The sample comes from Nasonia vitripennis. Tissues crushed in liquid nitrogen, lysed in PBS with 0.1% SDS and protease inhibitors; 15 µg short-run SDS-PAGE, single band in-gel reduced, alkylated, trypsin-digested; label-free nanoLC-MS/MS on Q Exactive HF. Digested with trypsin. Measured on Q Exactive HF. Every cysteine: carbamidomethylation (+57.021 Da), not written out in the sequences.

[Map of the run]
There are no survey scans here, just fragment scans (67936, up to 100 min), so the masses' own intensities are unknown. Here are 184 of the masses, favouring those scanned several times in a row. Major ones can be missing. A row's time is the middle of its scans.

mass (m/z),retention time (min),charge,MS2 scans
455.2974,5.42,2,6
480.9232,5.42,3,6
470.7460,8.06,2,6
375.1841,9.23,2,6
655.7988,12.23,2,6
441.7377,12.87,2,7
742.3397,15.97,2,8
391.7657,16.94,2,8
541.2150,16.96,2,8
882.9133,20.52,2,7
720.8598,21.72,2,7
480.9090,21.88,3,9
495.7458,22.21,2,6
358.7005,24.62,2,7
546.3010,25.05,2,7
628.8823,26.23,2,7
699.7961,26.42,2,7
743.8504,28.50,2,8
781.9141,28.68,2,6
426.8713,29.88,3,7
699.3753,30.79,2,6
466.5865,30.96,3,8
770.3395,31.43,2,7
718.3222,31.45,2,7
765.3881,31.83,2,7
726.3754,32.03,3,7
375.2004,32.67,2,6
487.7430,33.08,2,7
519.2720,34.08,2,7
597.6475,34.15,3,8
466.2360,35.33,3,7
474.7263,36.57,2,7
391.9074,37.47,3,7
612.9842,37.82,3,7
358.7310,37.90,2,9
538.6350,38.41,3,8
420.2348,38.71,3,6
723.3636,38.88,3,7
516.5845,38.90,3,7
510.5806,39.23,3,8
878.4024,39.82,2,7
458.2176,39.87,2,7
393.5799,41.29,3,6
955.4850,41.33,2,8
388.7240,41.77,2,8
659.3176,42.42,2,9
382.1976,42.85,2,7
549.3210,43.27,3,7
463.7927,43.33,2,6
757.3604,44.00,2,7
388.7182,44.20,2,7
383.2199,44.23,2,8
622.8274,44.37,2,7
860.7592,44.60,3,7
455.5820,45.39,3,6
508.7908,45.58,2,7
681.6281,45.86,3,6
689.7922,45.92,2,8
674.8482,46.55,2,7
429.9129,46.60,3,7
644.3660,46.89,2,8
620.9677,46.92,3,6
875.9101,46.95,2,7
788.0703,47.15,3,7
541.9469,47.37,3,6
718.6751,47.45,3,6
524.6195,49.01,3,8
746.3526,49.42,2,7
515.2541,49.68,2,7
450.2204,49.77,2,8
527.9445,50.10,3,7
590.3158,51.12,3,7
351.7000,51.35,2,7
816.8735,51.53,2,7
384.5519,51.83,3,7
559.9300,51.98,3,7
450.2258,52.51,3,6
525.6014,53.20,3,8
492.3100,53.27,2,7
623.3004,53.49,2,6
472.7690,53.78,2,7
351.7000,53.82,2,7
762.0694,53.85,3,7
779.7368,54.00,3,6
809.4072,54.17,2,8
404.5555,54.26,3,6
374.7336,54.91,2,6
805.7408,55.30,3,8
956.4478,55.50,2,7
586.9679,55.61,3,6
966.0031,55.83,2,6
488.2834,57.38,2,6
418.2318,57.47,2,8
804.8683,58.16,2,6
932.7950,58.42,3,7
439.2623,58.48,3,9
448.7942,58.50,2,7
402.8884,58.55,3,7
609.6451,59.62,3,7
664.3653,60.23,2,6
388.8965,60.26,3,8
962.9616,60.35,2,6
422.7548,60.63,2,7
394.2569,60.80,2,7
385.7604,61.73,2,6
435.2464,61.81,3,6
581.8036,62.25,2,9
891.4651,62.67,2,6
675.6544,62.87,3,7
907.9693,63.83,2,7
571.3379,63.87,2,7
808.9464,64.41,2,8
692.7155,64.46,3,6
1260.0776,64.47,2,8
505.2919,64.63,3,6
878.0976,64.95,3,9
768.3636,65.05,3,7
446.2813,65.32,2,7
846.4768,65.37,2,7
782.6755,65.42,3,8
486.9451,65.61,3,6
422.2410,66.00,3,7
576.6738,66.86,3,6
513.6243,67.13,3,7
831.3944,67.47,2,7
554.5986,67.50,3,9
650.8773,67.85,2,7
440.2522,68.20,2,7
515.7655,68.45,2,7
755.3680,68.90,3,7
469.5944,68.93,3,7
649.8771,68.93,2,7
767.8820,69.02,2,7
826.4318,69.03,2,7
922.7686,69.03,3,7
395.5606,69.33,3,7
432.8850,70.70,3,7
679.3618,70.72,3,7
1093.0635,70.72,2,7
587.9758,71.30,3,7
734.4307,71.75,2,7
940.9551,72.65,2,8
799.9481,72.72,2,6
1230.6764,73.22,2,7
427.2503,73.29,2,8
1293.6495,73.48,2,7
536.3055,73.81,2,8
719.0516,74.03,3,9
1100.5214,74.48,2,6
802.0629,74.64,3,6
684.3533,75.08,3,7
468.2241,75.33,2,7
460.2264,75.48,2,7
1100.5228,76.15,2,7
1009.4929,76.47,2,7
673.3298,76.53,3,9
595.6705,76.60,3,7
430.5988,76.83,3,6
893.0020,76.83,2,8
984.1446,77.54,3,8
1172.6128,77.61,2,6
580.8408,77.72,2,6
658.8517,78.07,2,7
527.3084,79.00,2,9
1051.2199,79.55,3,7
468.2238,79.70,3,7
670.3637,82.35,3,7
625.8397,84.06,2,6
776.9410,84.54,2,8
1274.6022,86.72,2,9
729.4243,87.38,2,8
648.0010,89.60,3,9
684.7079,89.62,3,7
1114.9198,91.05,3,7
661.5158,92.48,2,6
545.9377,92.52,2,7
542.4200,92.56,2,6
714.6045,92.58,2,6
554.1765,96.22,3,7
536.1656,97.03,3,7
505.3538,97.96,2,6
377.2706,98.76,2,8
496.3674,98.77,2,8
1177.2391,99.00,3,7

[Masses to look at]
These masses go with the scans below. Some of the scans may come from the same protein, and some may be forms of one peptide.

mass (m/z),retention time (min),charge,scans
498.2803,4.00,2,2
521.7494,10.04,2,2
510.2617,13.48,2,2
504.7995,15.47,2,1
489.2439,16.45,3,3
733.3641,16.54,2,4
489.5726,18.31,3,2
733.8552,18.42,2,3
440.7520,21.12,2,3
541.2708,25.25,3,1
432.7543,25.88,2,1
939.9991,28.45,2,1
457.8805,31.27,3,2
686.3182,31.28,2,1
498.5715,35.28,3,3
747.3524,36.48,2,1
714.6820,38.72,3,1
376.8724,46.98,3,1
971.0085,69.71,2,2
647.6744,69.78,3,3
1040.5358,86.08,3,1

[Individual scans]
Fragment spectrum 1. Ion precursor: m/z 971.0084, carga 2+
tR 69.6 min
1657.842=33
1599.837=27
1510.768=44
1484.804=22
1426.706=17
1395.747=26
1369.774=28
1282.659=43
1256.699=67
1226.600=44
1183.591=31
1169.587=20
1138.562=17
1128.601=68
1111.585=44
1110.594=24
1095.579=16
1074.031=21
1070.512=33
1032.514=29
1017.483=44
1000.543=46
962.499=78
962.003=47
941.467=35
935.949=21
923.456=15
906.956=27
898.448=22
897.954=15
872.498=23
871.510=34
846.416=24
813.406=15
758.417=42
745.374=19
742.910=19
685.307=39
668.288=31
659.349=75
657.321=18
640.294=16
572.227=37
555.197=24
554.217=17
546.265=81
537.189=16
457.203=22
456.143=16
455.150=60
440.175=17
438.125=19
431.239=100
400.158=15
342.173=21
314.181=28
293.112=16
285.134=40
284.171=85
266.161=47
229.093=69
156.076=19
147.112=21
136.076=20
Proposed peptides:
- GGNLDDLKQELVIDFHK	99%
Source protein: Sodium/potassium-transporting ATPase subunit alpha (A0A7M7IQN1)
Annotated peaks: 431.239 = y3; 284.171 = y2; 546.265 = y4; 962.499 = p-NH3²⁺; 659.349 = y5; 229.093 = b3; 1128.601 = y9; 1256.699 = y10; 962.003 = p-H2O²⁺; 266.161 = y2-H2O; 1000.543 = y8; 1510.768 = b14; 1111.585 = y9-NH3; 1282.659 = b12; 758.417 = y6; 285.134 = FH internal; 685.307 = b7; 572.227 = b6; 941.467 = b9; 871.510 = y7; 1657.842 = b15; 1070.512 = b10; 1183.591 = b11; 668.288 = b7-NH3; 1369.774 = y11; 314.181 = a4; 1599.837 = y13; 1395.747 = b13; 555.197 = b6-NH3; 1110.594 = y9-H2O; 457.203 = b5; 1484.804 = y12; 147.112 = y1; 342.173 = b4; 742.910 = y12²⁺; 657.321 = a7; 440.175 = b5-NH3; 554.217 = b6-H2O; 897.954 = b16²⁺; 923.456 = b9-H2O; 813.406 = b8; 400.158 = DFH internal
Looks chimeric with: EGGNDYEIYESDLTVGHSVTGPDDTLK, charge 3, m/z 971.11; its peaks: 745.374 = y7; 846.416 = y8; 1032.514 = y10; 1226.600 = y12; 1426.706 = y14

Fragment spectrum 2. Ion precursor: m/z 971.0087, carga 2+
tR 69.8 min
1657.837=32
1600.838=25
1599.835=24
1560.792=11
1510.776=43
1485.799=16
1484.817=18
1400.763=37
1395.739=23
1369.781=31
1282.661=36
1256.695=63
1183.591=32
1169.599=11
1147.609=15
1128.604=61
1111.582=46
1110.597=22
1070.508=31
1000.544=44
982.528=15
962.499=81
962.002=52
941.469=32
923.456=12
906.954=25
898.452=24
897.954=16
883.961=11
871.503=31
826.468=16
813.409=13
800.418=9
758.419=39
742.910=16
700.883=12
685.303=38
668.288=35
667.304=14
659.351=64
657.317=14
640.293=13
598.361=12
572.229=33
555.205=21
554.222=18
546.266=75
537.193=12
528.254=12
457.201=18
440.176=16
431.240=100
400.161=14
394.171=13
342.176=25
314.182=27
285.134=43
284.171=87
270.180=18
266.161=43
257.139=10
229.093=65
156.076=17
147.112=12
The same precursor as scan 1 and at about the same time. Recurring here: that scan's y7, y8, y9, y10, y11, y12, y12²⁺ and y13.
Proposed peptides:
- GGNLDDLKQELVIDFHK	99%
Source protein: Sodium/potassium-transporting ATPase subunit alpha (A0A7M7IQN1)
Annotated peaks: 431.240 = y3; 284.171 = y2; 962.499 = p-NH3²⁺; 546.266 = y4; 229.093 = b3; 659.351 = y5; 1256.695 = y10; 1128.604 = y9; 962.002 = p-H2O²⁺; 1111.582 = y9-NH3; 1000.544 = y8; 266.161 = y2-H2O; 285.134 = FH internal; 1510.776 = b14; 758.419 = y6; 1282.661 = b12; 668.288 = b7-NH3; 572.229 = b6; 1183.591 = b11; 941.469 = b9; 1657.837 = b15; 1369.781 = y11; 871.503 = y7; 1070.508 = b10; 314.182 = a4; 1600.838 = y13 13C; 342.176 = b4; 1599.835 = y13; 898.452 = b16²⁺ 13C; 1395.739 = b13; 1110.597 = y9-H2O; 555.205 = b6-NH3; 554.222 = b6-H2O; 1484.817 = y12; 457.201 = b5; 440.176 = b5-NH3; 742.910 = y12²⁺; 897.954 = b16²⁺; 982.528 = y8-H2O; 667.304 = b7-H2O; 400.161 = DFH internal; 813.409 = b8; 528.254 = y4-H2O; 923.456 = b9-H2O; 147.112 = y1; 257.139 = FH-CO internal; 800.418 = y13²⁺

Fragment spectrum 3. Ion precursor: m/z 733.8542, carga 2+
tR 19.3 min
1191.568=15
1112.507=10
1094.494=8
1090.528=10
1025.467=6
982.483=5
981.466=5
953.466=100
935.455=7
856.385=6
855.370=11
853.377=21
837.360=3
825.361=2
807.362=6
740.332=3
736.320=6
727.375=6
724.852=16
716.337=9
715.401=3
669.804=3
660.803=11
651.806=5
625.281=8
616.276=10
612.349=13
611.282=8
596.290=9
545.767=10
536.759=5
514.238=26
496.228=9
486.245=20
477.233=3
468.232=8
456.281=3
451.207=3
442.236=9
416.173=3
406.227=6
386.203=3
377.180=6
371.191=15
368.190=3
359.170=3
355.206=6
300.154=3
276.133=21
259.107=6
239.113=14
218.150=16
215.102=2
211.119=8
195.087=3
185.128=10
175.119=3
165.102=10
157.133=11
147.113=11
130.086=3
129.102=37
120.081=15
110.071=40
Proposed peptides:
- FQTHPEN[Deamidated]GLSHAK	99%
Source protein: Sodium/potassium-transporting ATPase subunit alpha (A0A7M7IQN1)
Annotated peaks: 953.466 = y9; 110.071 = imm. H; 129.102 = y1-H2O; 514.238 = b4; 276.133 = b2; 486.245 = a4; 724.852 = p-H2O²⁺; 218.150 = y2; 120.081 = imm. F; 1191.568 = y11; 239.113 = TH internal; 612.349 = y6; 855.370 = b7; 660.803 = b12²⁺; 147.113 = y1; 1112.507 = b10; 616.276 = b11-H2O²⁺; 545.767 = y10²⁺; 1090.528 = y10; 442.236 = y4; 596.290 = y11²⁺; 496.228 = b4-H2O; 211.119 = TH-CO internal; 611.282 = b5; 625.281 = b11²⁺; 1094.494 = b10-H2O; 468.232 = y9-H2O²⁺; 935.455 = y9-H2O; 377.180 = b3; 259.107 = b2-NH3; 355.206 = y3; 727.375 = y7; 1025.467 = b9; 536.759 = y10-H2O²⁺; 651.806 = b12-H2O²⁺; 359.170 = b3-H2O; 477.233 = y9²⁺; 130.086 = y1-NH3; 740.332 = b6; 837.360 = b7-H2O

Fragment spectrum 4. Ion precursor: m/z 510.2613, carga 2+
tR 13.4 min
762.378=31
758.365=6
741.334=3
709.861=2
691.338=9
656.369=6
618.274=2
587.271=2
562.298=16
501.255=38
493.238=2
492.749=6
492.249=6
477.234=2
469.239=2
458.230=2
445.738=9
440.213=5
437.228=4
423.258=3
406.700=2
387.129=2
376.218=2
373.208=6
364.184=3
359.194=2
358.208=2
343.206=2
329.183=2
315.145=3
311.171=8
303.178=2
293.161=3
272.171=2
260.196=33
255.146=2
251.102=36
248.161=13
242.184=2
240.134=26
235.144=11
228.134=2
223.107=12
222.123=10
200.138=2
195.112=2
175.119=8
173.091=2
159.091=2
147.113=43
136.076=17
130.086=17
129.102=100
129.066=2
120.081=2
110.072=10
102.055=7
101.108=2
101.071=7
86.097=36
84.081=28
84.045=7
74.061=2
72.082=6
Proposed peptides:
- EKAEWQTK	99%
Source protein: Troponin I (A0A7M7QRK2)
Annotated peaks: 129.102 = y1-H2O; 147.113 = y1; 501.255 = p-H2O²⁺; 762.378 = y6; 84.081 = imm. K-NH3; 240.134 = b2-H2O; 130.086 = y1-NH3; 562.298 = y4; 248.161 = y2; 691.338 = y5; 445.738 = y7²⁺; 311.171 = b3-H2O; 102.055 = a1; 101.071 = imm. Q; 84.045 = imm. E-H2O; 440.213 = b4-H2O; 437.228 = y7-NH3²⁺; 74.061 = imm. T; 376.218 = y3; 358.208 = y3-H2O; 359.194 = y3-NH3; 458.230 = b4; 329.183 = b3; 159.091 = imm. W; 101.108 = imm. K

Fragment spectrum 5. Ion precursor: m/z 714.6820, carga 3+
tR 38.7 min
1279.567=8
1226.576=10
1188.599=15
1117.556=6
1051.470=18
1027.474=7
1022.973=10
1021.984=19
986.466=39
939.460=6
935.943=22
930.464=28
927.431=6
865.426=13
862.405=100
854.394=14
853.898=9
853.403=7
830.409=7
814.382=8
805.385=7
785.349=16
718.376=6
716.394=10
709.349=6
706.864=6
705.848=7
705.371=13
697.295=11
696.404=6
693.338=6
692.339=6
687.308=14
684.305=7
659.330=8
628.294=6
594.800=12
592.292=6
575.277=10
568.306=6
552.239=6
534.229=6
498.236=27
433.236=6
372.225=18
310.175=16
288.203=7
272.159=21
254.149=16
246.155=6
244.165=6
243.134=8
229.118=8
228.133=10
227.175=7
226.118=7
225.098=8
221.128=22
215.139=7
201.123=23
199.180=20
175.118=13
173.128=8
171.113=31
Proposed peptides:
- VATFPNVRDDNKTADGMYK	99%
Source protein: Sodium/potassium-transporting ATPase subunit alpha (A0A7M7IQN1)
Annotated peaks: 862.405 = y15²⁺; 986.466 = y17²⁺; 171.113 = b2; 498.236 = y4; 935.943 = y16²⁺; 272.159 = b3; 1021.984 = y18²⁺; 785.349 = y7; 310.175 = y2; 254.149 = b3-H2O; 854.394 = y15-NH3²⁺ 13C; 853.898 = y15-NH3²⁺; 814.382 = b15-NH3²⁺; 684.305 = y6; 853.403 = y15-H2O²⁺; 1027.474 = y9; 244.165 = a3; 927.431 = y16-NH3²⁺

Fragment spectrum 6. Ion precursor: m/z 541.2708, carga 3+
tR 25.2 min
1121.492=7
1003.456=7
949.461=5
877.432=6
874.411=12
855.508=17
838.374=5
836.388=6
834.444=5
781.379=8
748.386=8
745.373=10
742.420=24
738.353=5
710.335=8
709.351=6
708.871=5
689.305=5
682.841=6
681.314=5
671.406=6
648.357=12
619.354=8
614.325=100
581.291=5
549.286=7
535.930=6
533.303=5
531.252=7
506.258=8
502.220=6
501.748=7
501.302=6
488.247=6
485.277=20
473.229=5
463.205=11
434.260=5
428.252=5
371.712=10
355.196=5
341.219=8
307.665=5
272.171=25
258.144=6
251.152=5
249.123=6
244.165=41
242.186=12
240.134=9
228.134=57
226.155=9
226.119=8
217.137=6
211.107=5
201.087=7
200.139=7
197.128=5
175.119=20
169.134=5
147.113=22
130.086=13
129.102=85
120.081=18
Proposed peptides:
- KEFTLEEEDKEPK	99%
Source protein: Troponin I (A0A7M7QRK2)
Annotated peaks: 129.102 = y1-H2O; 244.165 = y2; 147.113 = y1; 120.081 = imm. F; 130.086 = y1-NH3; 874.411 = y7; 745.373 = y6; 240.134 = b2-H2O; 226.155 = y2-H2O; 619.354 = b5; 748.386 = b6; 506.258 = b4; 1121.492 = b9; 1003.456 = y8; 682.841 = y11²⁺; 258.144 = b2; 877.432 = b7; 488.247 = b4-H2O; 501.302 = y4; 355.196 = y3-H2O; 738.353 = b12²⁺; 681.314 = b11-NH3²⁺; 251.152 = y4²⁺

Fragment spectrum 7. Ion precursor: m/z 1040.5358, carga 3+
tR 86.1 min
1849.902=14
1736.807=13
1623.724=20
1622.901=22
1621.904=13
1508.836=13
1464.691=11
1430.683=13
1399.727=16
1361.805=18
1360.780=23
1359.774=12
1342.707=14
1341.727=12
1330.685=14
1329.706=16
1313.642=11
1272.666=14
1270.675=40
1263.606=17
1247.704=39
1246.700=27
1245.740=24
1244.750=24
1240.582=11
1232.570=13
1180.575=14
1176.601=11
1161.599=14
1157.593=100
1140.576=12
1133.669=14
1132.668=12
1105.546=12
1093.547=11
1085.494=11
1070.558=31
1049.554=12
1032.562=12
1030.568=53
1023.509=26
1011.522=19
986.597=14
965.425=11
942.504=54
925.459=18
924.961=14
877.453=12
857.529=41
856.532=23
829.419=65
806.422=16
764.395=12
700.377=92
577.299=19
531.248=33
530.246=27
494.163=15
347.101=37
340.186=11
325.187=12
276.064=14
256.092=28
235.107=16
Proposed peptides:
- SFSPELIVHPVLDDNNALSQIEPWLER picked at isotope +1	55%
- SFSPELIVHPVLDDN[Deamidated]NALSQIEPWLER	25%
- SFSPELIVHPVLDDNN[Deamidated]ALSQIEPWLER	10%
Either deamidation, or the instrument picked a heavier isotope.
Source protein: ATP-dependent (S)-NAD(P)H-hydrate dehydratase (100120400, A0A7M7PZB0)
Annotated peaks for the leading candidate: 1157.593 = y9; 700.377 = y5; 829.419 = y6; 942.504 = y7; 1270.675 = y10; 1070.558 = y8; 925.459 = b17²⁺ 13C; 235.107 = b2; 924.961 = b17²⁺; 1140.576 = y9-NH3; 1341.727 = y11; 340.186 = PEL internal

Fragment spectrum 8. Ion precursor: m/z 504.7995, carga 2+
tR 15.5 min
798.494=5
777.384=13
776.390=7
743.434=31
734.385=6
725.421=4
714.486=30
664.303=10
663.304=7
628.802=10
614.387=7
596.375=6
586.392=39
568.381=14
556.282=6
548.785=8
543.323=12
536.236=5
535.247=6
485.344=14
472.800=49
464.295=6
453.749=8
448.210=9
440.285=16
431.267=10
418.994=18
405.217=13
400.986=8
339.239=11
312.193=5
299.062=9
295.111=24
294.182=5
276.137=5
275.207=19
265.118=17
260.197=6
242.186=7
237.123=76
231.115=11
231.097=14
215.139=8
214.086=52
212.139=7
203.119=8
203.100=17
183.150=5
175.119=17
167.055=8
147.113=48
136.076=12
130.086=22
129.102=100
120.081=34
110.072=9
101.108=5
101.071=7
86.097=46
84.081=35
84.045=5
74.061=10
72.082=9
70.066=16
Proposed peptides:
- FM[Oxidation]KPTLKK	99%
Source protein: Troponin I (A0A7M7QRK2)
Annotated peaks: 129.102 = y1-H2O; 472.800 = p-CH4SO²⁺; 147.113 = y1; 86.097 = imm. L/I; 586.392 = y5; 84.081 = imm. K-NH3; 120.081 = imm. F; 714.486 = y6; 295.111 = b2; 130.086 = y1-NH3; 275.207 = y2; 440.285 = KPTL internal; 70.066 = imm. P; 568.381 = y5-H2O; 74.061 = imm. T; 431.267 = y7²⁺; 734.385 = b6; 312.193 = PTL internal; 101.108 = imm. K; 294.182 = PTL-H2O internal

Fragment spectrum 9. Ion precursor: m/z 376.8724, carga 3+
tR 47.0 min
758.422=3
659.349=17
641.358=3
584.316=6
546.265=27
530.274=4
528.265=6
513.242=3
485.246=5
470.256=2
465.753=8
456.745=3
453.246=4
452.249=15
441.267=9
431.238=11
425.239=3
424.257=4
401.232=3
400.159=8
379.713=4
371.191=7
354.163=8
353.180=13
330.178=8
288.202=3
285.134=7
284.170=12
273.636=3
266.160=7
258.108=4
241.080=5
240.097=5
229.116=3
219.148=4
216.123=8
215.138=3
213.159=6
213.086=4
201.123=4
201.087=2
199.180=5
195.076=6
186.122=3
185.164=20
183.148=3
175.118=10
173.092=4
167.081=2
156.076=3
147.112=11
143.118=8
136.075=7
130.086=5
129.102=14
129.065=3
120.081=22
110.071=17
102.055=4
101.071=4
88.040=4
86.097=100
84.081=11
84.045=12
Against scan 1, this peptide measures about 812.41 Da lighter. Recurring here: that scan's y1, y2, y3, y4, y5 and y6. Moved by the same mass: scan 1's b10 to 258.108 (b2 here), b11 to 371.191 (b3 here), b12 to 470.256 (b4 here).
Proposed peptides:
- QELVIDFHK	99%
Source protein: Sodium/potassium-transporting ATPase subunit alpha (A0A7M7IQN1)
Annotated peaks: 86.097 = imm. L/I; 546.265 = y4; 120.081 = imm. F; 185.164 = LV-CO internal; 110.071 = imm. H; 659.349 = y5; 452.249 = b4-H2O; 129.102 = y1-H2O; 353.180 = b3-H2O; 84.045 = imm. E-H2O; 284.170 = y2; 84.081 = imm. K-NH3; 431.238 = y3; 147.112 = y1; 441.267 = LVID internal; 216.123 = y3²⁺; 400.159 = DFH internal; 330.178 = y5²⁺; 354.163 = b3-NH3; 285.134 = FH internal; 371.191 = b3; 266.160 = y2-H2O; 213.159 = LV internal; 240.097 = b2-H2O; 130.086 = y1-NH3; 241.080 = b2-NH3; 258.108 = b2; 102.055 = imm. E; 201.123 = ID-CO internal; 88.040 = imm. D; 379.713 = y6²⁺; 101.071 = a1; 229.116 = ID internal; 758.422 = y6; 513.242 = IDFH internal; 273.636 = y4²⁺; 470.256 = b4

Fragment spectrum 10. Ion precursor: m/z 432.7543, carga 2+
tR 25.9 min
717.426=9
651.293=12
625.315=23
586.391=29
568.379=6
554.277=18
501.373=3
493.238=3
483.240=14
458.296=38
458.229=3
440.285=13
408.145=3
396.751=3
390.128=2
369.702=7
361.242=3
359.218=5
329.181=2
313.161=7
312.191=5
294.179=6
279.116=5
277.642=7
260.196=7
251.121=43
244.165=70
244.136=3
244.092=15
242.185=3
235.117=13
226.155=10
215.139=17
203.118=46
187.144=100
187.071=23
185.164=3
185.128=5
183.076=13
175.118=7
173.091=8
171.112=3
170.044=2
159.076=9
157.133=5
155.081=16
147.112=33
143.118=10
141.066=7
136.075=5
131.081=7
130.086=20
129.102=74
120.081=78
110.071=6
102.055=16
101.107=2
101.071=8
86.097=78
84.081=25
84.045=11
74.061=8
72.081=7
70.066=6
Proposed peptides:
- FMKPTLK	99%
Source protein: Troponin I (A0A7M7QRK2)
Annotated peaks: 86.097 = imm. L/I; 120.081 = imm. F; 129.102 = y1-H2O; 251.121 = a2; 458.296 = y4; 147.112 = y1; 586.391 = y5; 84.081 = imm. K-NH3; 130.086 = y1-NH3; 440.285 = y4-H2O; 717.426 = y6; 74.061 = imm. T; 260.196 = y2; 70.066 = imm. P; 568.379 = y5-H2O; 294.179 = PTL-H2O internal; 359.218 = y6²⁺; 279.116 = b2; 312.191 = PTL internal; 361.242 = y3; 242.185 = y2-H2O; 101.107 = imm. K

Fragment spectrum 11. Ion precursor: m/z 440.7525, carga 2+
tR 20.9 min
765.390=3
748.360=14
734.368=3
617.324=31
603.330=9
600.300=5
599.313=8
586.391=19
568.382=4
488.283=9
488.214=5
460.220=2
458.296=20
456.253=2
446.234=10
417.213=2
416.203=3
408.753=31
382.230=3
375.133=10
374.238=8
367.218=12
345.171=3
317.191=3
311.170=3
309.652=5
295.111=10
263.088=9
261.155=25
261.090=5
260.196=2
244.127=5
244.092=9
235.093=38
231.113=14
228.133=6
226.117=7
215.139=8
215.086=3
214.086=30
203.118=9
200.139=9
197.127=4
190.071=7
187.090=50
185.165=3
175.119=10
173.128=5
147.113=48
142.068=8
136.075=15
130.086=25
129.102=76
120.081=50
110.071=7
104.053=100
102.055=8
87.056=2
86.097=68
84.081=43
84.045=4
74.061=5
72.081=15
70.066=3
Relative to scan 10, this peptide measures about 16.00 Da heavier. Shared peaks include scan 10's y1, y2, y4 and y5. Shifted by that mass, divided by the ion's charge: that scan's b2 to 295.111, y6²⁺ to 367.218.
Proposed peptides:
- FM[Oxidation]KPTLK	99%
Source protein: Troponin I (A0A7M7QRK2)
Annotated peaks: 104.053 = imm. M; 129.102 = y1-H2O; 86.097 = imm. L/I; 120.081 = imm. F; 147.113 = y1; 84.081 = imm. K-NH3; 408.753 = p-CH4SO²⁺; 130.086 = y1-NH3; 458.296 = y4; 586.391 = y5; 231.113 = b2-CH4SO; 367.218 = y6²⁺; 295.111 = b2; 74.061 = imm. T; 568.382 = y5-H2O; 70.066 = imm. P; 260.196 = y2
Looks chimeric with: MMENINK, charge 2, m/z 440.21; its peaks: 261.155 = y2; 263.088 = b2; 374.238 = y3; 488.283 = y4; 617.324 = y5; 748.360 = y6

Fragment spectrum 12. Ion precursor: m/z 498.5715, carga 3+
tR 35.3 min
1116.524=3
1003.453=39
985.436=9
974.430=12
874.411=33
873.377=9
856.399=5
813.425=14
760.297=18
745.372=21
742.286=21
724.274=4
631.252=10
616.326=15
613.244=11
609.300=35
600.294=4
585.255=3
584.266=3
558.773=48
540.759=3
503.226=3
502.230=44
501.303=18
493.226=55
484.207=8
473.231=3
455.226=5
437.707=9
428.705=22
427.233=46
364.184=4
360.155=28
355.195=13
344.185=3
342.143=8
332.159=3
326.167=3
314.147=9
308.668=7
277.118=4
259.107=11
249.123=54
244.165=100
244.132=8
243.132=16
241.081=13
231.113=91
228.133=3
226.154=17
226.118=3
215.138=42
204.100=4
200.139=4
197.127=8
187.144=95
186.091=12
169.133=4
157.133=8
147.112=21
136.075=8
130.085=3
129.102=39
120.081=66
Compared with scan 6, this peptide measures about 128.10 Da lighter. Recurring here: scan 6's y1, y2, y4, y6, y7 and y8.
Proposed peptides:
- EFTLEEEDKEPK	99%
Source protein: Troponin I (A0A7M7QRK2)
Annotated peaks: 244.165 = y2; 187.144 = TL-CO internal; 120.081 = imm. F; 493.226 = y8-H2O²⁺; 249.123 = a2; 558.773 = y9²⁺; 502.230 = y8²⁺; 215.138 = TL internal; 129.102 = y1-H2O; 1003.453 = y8; 609.300 = y10²⁺; 874.411 = y7; 360.155 = b3-H2O; 428.705 = y7-H2O²⁺; 147.112 = y1; 745.372 = y6; 501.303 = y4; 226.154 = y2-H2O; 243.132 = LE internal; 616.326 = y5; 355.195 = y3-H2O; 259.107 = b2-H2O; 437.707 = y7²⁺; 985.436 = y8-H2O; 197.127 = TL-H2O internal; 308.668 = y5²⁺; 856.399 = y7-H2O; 364.184 = y6-H2O²⁺; 600.294 = y10-H2O²⁺; 277.118 = b2; 130.085 = y1-NH3

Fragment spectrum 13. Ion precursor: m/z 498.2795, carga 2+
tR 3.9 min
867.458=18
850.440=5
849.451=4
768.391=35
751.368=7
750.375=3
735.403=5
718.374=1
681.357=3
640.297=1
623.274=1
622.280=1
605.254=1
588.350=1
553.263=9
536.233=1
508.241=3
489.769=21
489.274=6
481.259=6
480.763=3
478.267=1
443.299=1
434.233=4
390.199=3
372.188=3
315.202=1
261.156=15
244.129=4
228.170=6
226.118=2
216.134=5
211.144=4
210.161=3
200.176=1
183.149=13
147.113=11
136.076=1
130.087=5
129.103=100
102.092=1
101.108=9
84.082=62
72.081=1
Proposed peptides:
- KVSKYENK	99%
Source protein: Troponin I (A0A7M7QRK2)
Annotated peaks: 129.103 = y1-H2O; 84.082 = imm. K-NH3; 768.391 = y6; 489.769 = p-NH3²⁺; 867.458 = y7; 261.156 = y2; 147.113 = y1; 101.108 = a1; 553.263 = y4; 751.368 = y6-NH3; 228.170 = b2; 489.274 = p-H2O²⁺; 130.087 = y1-NH3; 216.134 = SK internal; 735.403 = b6; 211.144 = b2-NH3; 849.451 = b7; 434.233 = y7²⁺; 244.129 = y2-NH3; 390.199 = y3; 750.375 = y6-H2O; 681.357 = y5; 508.241 = SKYE internal; 210.161 = b2-H2O; 372.188 = y3-H2O; 443.299 = b4; 315.202 = b3; 718.374 = b6-NH3; 478.267 = VSKY internal; 136.076 = imm. Y; 72.081 = imm. V; 536.233 = y4-NH3; 200.176 = a2; 588.350 = b5-H2O

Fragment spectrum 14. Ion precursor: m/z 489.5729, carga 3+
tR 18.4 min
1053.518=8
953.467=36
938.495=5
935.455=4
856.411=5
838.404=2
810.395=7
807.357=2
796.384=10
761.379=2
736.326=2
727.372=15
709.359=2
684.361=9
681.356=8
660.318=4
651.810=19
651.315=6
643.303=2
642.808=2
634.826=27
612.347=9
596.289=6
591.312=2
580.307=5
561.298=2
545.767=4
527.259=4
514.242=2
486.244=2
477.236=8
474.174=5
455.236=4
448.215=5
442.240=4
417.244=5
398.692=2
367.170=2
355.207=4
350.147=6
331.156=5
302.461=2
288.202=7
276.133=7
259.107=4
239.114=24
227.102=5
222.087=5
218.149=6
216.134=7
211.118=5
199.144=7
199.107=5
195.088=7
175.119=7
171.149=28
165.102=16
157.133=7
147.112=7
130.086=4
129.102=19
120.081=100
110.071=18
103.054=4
Same neutral mass as scan 3, at another charge. Shared peaks include that scan's y3, y4, y6, y7, y9, y9²⁺, y10²⁺ and y11²⁺.
Proposed peptides:
- FQTHPEN[Deamidated]GLSHAK	99%
Source protein: Sodium/potassium-transporting ATPase subunit alpha (A0A7M7IQN1)
Annotated peaks: 120.081 = imm. F; 953.467 = y9; 239.114 = TH internal; 129.102 = y1-H2O; 110.071 = imm. H; 727.372 = y7; 612.347 = y6; 477.236 = y9²⁺; 276.133 = b2; 147.112 = y1; 218.149 = y2; 596.289 = y11²⁺; 651.315 = y12-H2O²⁺; 856.411 = y8; 211.118 = TH-CO internal; 199.107 = PE-CO internal; 227.102 = PE internal; 259.107 = b2-NH3; 442.240 = y4; 130.086 = y1-NH3; 935.455 = y9-H2O; 355.207 = y3; 545.767 = y10²⁺; 660.318 = y12²⁺; 486.244 = a4; 367.170 = QTH internal; 838.404 = y8-H2O; 514.242 = b4; 709.359 = y7-H2O

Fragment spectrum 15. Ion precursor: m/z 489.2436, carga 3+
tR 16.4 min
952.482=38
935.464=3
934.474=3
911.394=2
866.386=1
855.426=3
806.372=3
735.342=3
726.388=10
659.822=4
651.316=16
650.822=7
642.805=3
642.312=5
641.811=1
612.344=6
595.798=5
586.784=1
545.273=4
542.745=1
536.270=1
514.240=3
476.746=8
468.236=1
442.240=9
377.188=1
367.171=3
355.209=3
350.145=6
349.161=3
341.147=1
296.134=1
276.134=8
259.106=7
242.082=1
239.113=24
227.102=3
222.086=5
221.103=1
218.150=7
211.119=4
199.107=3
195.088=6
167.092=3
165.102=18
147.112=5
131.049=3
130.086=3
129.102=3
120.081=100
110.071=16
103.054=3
Against scan 3, the neutral mass is about 0.98 Da lighter. Shared peaks include scan 3's b2, b4, y1, y2, y3, y4 and y6. Moved by the same mass, divided by the ion's charge: that scan's y7 to 726.388, y9 to 952.482, y9²⁺ to 476.746, y10²⁺ to 545.273, y11²⁺ to 595.798.
Proposed peptides:
- FQTHPENGLSHAK	99%
Source protein: Sodium/potassium-transporting ATPase subunit alpha (A0A7M7IQN1)
Annotated peaks: 120.081 = imm. F; 952.482 = y9; 239.113 = TH internal; 110.071 = imm. H; 726.388 = y7; 442.240 = y4; 476.746 = y9²⁺; 276.134 = b2; 218.150 = y2; 259.106 = b2-NH3; 650.822 = y12-H2O²⁺; 612.344 = y6; 147.112 = y1; 595.798 = y11²⁺; 545.273 = y10²⁺; 211.119 = TH-CO internal; 659.822 = y12²⁺; 129.102 = y1-H2O; 855.426 = y8; 355.209 = y3; 199.107 = PE-CO internal; 514.240 = b4; 935.464 = y9-NH3; 130.086 = y1-NH3; 367.171 = QTH internal; 349.161 = QTH-H2O internal; 934.474 = y9-H2O; 227.102 = PE internal; 911.394 = b8; 221.103 = TH-H2O internal; 296.134 = SHA internal; 468.236 = y9-NH3²⁺; 536.270 = y10-H2O²⁺; 341.147 = PEN internal

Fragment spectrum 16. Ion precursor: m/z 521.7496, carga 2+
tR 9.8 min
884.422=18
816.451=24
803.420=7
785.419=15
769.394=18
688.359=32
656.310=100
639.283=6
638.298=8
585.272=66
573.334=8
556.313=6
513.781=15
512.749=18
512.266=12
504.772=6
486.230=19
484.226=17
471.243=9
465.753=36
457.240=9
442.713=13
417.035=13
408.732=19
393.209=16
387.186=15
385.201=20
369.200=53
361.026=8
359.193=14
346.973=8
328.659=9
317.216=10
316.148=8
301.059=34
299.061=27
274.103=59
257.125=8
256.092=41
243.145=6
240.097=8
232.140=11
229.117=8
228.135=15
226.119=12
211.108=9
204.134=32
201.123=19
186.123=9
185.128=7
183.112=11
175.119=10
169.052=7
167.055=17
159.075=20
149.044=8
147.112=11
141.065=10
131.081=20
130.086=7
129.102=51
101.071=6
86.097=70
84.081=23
Proposed peptides:
- ASDLATDHGR	99%
Source protein: Sodium/potassium-transporting ATPase subunit alpha (A0A7M7IQN1)
Annotated peaks: 656.310 = y6; 86.097 = imm. L/I; 585.272 = y5; 274.103 = b3; 369.200 = y3; 256.092 = b3-H2O; 131.081 = a2; 385.201 = y7²⁺; 159.075 = b2; 486.230 = y9²⁺; 201.123 = DL-CO internal; 769.394 = y7; 884.422 = y8; 484.226 = y4; 387.186 = b4; 359.193 = a4; 442.713 = y8²⁺; 232.140 = y2; 175.119 = y1; 141.065 = b2-H2O; 328.659 = y6²⁺; 316.148 = SDL internal; 229.117 = DL internal; 638.298 = y6-H2O; 185.128 = LA internal; 639.283 = y6-NH3
Looks chimeric with: LNKDQQIGK, charge 2, m/z 522.30; its peaks: 147.112 = y1; 204.134 = y2; 228.135 = b2; 317.216 = y3; 573.334 = y5; 688.359 = y6; 816.451 = y7

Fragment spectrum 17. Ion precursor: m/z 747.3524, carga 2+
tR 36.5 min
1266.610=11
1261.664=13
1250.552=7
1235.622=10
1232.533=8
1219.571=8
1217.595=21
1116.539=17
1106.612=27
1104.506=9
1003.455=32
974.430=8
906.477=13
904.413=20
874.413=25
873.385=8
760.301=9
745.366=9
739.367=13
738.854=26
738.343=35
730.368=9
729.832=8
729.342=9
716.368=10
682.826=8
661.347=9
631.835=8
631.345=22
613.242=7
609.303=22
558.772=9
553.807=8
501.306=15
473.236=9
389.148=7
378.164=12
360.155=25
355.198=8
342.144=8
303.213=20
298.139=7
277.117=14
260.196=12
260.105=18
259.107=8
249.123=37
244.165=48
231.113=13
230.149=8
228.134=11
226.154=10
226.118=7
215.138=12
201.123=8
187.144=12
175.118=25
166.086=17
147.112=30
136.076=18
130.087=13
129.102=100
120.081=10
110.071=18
Same neutral mass as scan 12, at another charge. Recurring here: scan 12's y1, y2, y4, y6, y7, y8, y9²⁺ and y10²⁺.
Proposed peptides:
- EFTLEEEDKEPK	99%
Source protein: Troponin I (A0A7M7QRK2)
Annotated peaks: 129.102 = y1-H2O; 244.165 = y2; 249.123 = a2; 738.343 = p-H2O²⁺; 1003.455 = y8; 147.112 = y1; 874.413 = y7; 360.155 = b3-H2O; 609.303 = y10²⁺; 1217.595 = y10; 1116.539 = y9; 501.306 = y4; 277.117 = b2; 130.087 = y1-NH3; 187.144 = TL-CO internal; 215.138 = TL internal; 378.164 = b3; 226.154 = y2-H2O; 120.081 = imm. F; 473.236 = b4-H2O; 745.366 = y6; 558.772 = y9²⁺; 1232.533 = b10-H2O; 355.198 = y3-H2O; 259.107 = b2-H2O; 682.826 = y11²⁺; 1250.552 = b10

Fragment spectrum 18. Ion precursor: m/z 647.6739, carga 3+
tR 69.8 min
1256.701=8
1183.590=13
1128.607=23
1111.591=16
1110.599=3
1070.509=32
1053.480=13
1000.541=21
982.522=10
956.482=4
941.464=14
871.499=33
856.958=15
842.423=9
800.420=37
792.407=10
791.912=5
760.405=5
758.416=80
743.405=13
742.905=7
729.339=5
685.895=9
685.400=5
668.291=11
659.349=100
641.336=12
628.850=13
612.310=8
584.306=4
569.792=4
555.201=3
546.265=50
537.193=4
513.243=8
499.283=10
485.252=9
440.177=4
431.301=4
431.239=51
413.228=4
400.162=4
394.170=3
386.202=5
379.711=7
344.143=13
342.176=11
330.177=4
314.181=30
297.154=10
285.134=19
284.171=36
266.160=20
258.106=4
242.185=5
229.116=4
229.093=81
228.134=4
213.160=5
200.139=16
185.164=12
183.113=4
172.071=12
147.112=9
The same neutral mass as scan 1, at another charge and at about the same time. The peaks in common include that scan's y4, y5, y6, y7, y8, y9, y10 and y12²⁺.
Proposed peptides:
- GGNLDDLKQELVIDFHK	99%
Source protein: Sodium/potassium-transporting ATPase subunit alpha (A0A7M7IQN1)
Annotated peaks: 659.349 = y5; 229.093 = b3; 758.416 = y6; 431.239 = y3; 546.265 = y4; 800.420 = y13²⁺; 284.171 = y2; 871.499 = y7; 1070.509 = b10; 314.181 = a4; 1128.607 = y9; 1000.541 = y8; 266.160 = y2-H2O; 285.134 = FH internal; 200.139 = NL-CO internal; 856.958 = y14²⁺; 941.464 = b9; 1053.480 = b10-NH3; 628.850 = y10²⁺; 344.143 = LDD internal; 743.405 = y12²⁺ 13C; 1183.590 = b11; 172.071 = GN internal; 185.164 = LV-CO internal; 641.336 = y5-H2O; 342.176 = b4; 668.291 = b7-NH3; 499.283 = LKQE internal; 982.522 = y8-H2O; 147.112 = y1; 513.243 = IDFH internal; 1256.701 = y10; 379.711 = y6²⁺; 742.905 = y12²⁺; 685.400 = y11²⁺; 386.202 = KQE internal; 213.160 = LV internal; 791.912 = y13-NH3²⁺; 242.185 = LK internal; 400.162 = DFH internal; 413.228 = y3-H2O; 440.177 = b5-NH3; 258.106 = QE internal; 330.177 = y5²⁺; 228.134 = NL internal; 229.116 = LD internal; 1110.599 = y9-H2O; 555.201 = b6-NH3

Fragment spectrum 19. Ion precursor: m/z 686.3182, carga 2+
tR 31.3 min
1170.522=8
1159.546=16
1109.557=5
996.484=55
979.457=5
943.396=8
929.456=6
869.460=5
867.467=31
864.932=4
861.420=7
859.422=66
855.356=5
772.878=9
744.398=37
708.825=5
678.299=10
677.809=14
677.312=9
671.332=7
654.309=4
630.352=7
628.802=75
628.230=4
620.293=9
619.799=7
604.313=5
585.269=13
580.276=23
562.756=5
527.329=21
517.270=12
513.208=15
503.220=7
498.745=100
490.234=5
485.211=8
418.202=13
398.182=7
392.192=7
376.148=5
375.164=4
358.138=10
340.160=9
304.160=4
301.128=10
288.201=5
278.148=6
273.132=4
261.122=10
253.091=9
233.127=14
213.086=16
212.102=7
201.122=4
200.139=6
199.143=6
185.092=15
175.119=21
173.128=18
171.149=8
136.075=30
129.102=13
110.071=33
Proposed peptides:
- DPYHDNLVNER	99%
Source protein: a variant or close relative of Sodium/potassium-transporting ATPase subunit alpha (A0A7M7IQN1)
Annotated peaks: 498.745 = y8²⁺; 628.802 = y10²⁺; 859.422 = y7; 996.484 = y8; 744.398 = y6; 110.071 = imm. H; 136.075 = imm. Y; 580.276 = y9²⁺; 175.119 = y1; 1159.546 = y9; 213.086 = b2; 513.208 = b4; 185.092 = a2; 233.127 = PY-CO internal; 677.809 = p-NH3²⁺; 418.202 = y3; 517.270 = y4; 301.128 = YH internal; 261.122 = PY internal; 358.138 = b3-H2O; 677.312 = p-H2O²⁺; 253.091 = HD internal; 620.293 = y10-NH3²⁺; 485.211 = a4; 630.352 = y5; 398.182 = PYH internal; 619.799 = y10-H2O²⁺; 376.148 = b3; 490.234 = y8-NH3²⁺; 979.457 = y8-NH3; 855.356 = b7; 273.132 = YH-CO internal; 304.160 = y2; 628.230 = b5

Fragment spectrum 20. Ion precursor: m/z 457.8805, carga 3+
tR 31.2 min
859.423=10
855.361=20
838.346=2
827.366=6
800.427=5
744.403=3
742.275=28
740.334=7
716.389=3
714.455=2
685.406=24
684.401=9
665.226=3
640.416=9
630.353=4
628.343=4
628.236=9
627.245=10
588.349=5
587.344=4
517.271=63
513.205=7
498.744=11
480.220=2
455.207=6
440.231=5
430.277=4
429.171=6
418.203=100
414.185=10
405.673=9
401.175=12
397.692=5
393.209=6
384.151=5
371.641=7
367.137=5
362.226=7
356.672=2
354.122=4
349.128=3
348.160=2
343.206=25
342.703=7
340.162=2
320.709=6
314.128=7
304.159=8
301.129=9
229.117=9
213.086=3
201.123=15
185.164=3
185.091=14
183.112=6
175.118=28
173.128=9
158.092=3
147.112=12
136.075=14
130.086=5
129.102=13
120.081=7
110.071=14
The same neutral mass as scan 19, at another charge and at about the same time. Recurring here: that scan's y1, y2, y3, y4, y5, y6, y7 and y8²⁺.
Proposed peptides:
- DPYHDNLVNER	99%
Source protein: a variant or close relative of Sodium/potassium-transporting ATPase subunit alpha (A0A7M7IQN1)
Annotated peaks: 418.203 = y3; 517.271 = y4; 175.118 = y1; 742.275 = b6; 855.361 = b7; 185.091 = a2; 136.075 = imm. Y; 110.071 = imm. H; 401.175 = y3-NH3; 498.744 = y8²⁺; 627.245 = PYHDN internal; 859.423 = y7; 301.129 = YH internal; 628.236 = b5; 304.159 = y2; 740.334 = PYHDNL internal; 371.641 = b6²⁺; 513.205 = b4; 827.366 = a7; 367.137 = HDN internal; 630.353 = y5; 744.403 = y6; 213.086 = b2; 158.092 = y1-NH3; 480.220 = HDNL internal

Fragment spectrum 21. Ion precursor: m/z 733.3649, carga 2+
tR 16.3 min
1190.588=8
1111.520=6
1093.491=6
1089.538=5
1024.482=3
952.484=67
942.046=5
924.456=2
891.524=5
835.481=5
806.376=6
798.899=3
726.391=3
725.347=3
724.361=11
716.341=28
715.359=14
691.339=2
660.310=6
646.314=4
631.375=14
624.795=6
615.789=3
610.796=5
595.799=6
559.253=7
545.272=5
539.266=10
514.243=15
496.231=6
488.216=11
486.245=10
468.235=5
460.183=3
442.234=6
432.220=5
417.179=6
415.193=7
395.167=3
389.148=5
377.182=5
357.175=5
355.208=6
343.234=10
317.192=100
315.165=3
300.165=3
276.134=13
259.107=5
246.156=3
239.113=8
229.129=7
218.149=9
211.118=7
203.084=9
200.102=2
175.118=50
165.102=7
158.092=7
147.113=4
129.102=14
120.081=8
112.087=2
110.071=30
The same neutral mass as scan 15, in a different charge state and at about the same time. Recurring here: that scan's y1, y2, y3, y4, y7, y9, y10²⁺ and y11²⁺.
Proposed peptides:
- FQTHPENGLSHAK	99%
Source protein: Sodium/potassium-transporting ATPase subunit alpha (A0A7M7IQN1)
Annotated peaks: 952.484 = y9; 110.071 = imm. H; 514.243 = b4; 129.102 = y1-H2O; 276.134 = b2; 724.361 = p-H2O²⁺; 486.245 = a4; 218.149 = y2; 120.081 = imm. F; 1190.588 = y11; 355.208 = y3; 595.799 = y11²⁺; 1093.491 = b10-H2O; 660.310 = b12²⁺; 1111.520 = b10; 624.795 = b11²⁺; 442.234 = y4; 496.231 = b4-H2O; 377.182 = b3; 545.272 = y10²⁺; 1089.538 = y10; 468.235 = y9-NH3²⁺; 259.107 = b2-NH3; 147.113 = y1; 726.391 = y7; 615.789 = b11-H2O²⁺; 1024.482 = b9

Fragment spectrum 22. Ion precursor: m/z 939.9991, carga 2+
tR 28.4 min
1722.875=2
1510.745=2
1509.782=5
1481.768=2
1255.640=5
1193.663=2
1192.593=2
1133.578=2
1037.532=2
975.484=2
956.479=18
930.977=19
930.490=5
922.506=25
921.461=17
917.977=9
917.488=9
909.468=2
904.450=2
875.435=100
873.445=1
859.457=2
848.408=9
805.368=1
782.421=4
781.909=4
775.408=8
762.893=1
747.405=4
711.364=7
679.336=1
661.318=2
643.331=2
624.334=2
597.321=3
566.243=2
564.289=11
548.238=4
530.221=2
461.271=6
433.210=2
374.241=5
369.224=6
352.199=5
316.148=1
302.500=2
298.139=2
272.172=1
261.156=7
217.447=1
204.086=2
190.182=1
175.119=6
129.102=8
Proposed peptides:
- AKENLERDGPNALTPPR picked at isotope +1	90%
Source protein: Sodium/potassium-transporting ATPase subunit alpha (A0A7M7IQN1)
Annotated peaks: 922.506 = y9; 930.977 = p-NH3²⁺; 956.479 = b8; 775.408 = y14²⁺; 369.224 = y3; 175.119 = y1; 930.490 = p-H2O²⁺; 1509.782 = b14; 352.199 = y3-NH3; 597.321 = y11²⁺; 1481.768 = a14; 1037.532 = y10; 272.172 = y2

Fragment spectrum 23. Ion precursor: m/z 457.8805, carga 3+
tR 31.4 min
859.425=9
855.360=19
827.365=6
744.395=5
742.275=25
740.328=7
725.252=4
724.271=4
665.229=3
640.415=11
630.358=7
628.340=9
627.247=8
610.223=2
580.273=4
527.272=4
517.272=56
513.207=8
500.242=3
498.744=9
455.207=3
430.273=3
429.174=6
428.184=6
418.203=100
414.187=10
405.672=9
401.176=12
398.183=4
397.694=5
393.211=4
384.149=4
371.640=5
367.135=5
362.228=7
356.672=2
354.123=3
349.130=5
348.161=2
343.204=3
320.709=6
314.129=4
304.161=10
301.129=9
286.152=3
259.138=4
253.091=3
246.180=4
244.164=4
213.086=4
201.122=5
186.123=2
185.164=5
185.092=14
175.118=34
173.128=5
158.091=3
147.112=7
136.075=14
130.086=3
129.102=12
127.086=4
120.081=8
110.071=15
The same precursor as scan 20 and at about the same time. The peaks in common include scan 20's y1, y2, y3, y4, y5, y6, y7 and y8²⁺.
Proposed peptides:
- DPYHDNLVNER	99%
Source protein: a variant or close relative of Sodium/potassium-transporting ATPase subunit alpha (A0A7M7IQN1)
Annotated peaks: 418.203 = y3; 517.272 = y4; 175.118 = y1; 742.275 = b6; 855.360 = b7; 110.071 = imm. H; 185.092 = a2; 136.075 = imm. Y; 401.176 = y3-NH3; 304.161 = y2; 301.129 = YH internal; 498.744 = y8²⁺; 859.425 = y7; 627.247 = PYHDN internal; 513.207 = b4; 630.358 = y5; 428.184 = b7²⁺; 827.365 = a7; 367.135 = HDN internal; 371.640 = b6²⁺; 744.395 = y6; 725.252 = b6-NH3; 398.183 = PYH internal; 580.273 = y9²⁺; 259.138 = y4²⁺; 213.086 = b2; 724.271 = b6-H2O; 500.242 = y4-NH3; 253.091 = HD internal; 286.152 = y2-H2O; 158.091 = y1-NH3; 610.223 = b5-H2O

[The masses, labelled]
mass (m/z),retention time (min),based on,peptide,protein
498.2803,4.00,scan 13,KVSKYENK,Troponin I (A0A7M7QRK2)
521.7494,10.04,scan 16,ASDLATDHGR,Sodium/potassium-transporting ATPase subunit alpha (A0A7M7IQN1)
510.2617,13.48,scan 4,EKAEWQTK,Troponin I (A0A7M7QRK2)
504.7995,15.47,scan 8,FM[Oxidation]KPTLKK,Troponin I (A0A7M7QRK2)
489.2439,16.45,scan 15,FQTHPENGLSHAK,Sodium/potassium-transporting ATPase subunit alpha (A0A7M7IQN1)
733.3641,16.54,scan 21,FQTHPENGLSHAK,Sodium/potassium-transporting ATPase subunit alpha (A0A7M7IQN1)
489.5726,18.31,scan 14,FQTHPEN[Deamidated]GLSHAK,Sodium/potassium-transporting ATPase subunit alpha (A0A7M7IQN1)
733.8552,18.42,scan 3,FQTHPEN[Deamidated]GLSHAK,Sodium/potassium-transporting ATPase subunit alpha (A0A7M7IQN1)
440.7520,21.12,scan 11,FM[Oxidation]KPTLK,Troponin I (A0A7M7QRK2)
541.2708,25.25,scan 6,KEFTLEEEDKEPK,Troponin I (A0A7M7QRK2)
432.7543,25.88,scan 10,FMKPTLK,Troponin I (A0A7M7QRK2)
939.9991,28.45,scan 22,AKENLERDGPNALTPPR picked at isotope +1,Sodium/potassium-transporting ATPase subunit alpha (A0A7M7IQN1)
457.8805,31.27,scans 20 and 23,DPYHDNLVNER,a variant or close relative of Sodium/potassium-transporting ATPase subunit alpha (A0A7M7IQN1)
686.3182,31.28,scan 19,DPYHDNLVNER,a variant or close relative of Sodium/potassium-transporting ATPase subunit alpha (A0A7M7IQN1)
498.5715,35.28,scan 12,EFTLEEEDKEPK,Troponin I (A0A7M7QRK2)
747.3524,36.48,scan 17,EFTLEEEDKEPK,Troponin I (A0A7M7QRK2)
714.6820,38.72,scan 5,VATFPNVRDDNKTADGMYK,Sodium/potassium-transporting ATPase subunit alpha (A0A7M7IQN1)
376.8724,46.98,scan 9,QELVIDFHK,Sodium/potassium-transporting ATPase subunit alpha (A0A7M7IQN1)
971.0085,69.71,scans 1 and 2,GGNLDDLKQELVIDFHK,Sodium/potassium-transporting ATPase subunit alpha (A0A7M7IQN1)
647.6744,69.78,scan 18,GGNLDDLKQELVIDFHK,Sodium/potassium-transporting ATPase subunit alpha (A0A7M7IQN1)
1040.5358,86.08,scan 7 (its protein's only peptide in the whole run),SFSPELIVHPVLDDNNALSQIEPWLER picked at isotope +1 (uncertain),ATP-dependent (S)-NAD(P)H-hydrate dehydratase (A0A7M7PZB0) (rests on one peptide)

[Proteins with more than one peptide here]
- Scans 1, 2, 3, 5, 9, 14, 15, 16, 18, 19, 20, 21, 22 and 23: 7 peptides of Sodium/potassium-transporting ATPase subunit alpha (A0A7M7IQN1) or of its close relatives.
- Scans 4, 6, 8, 10, 11, 12, 13 and 17: 6 peptides of Troponin I (A0A7M7QRK2). These scans cover residues 144-158, 181-193 and 196-203 of its 204 residues.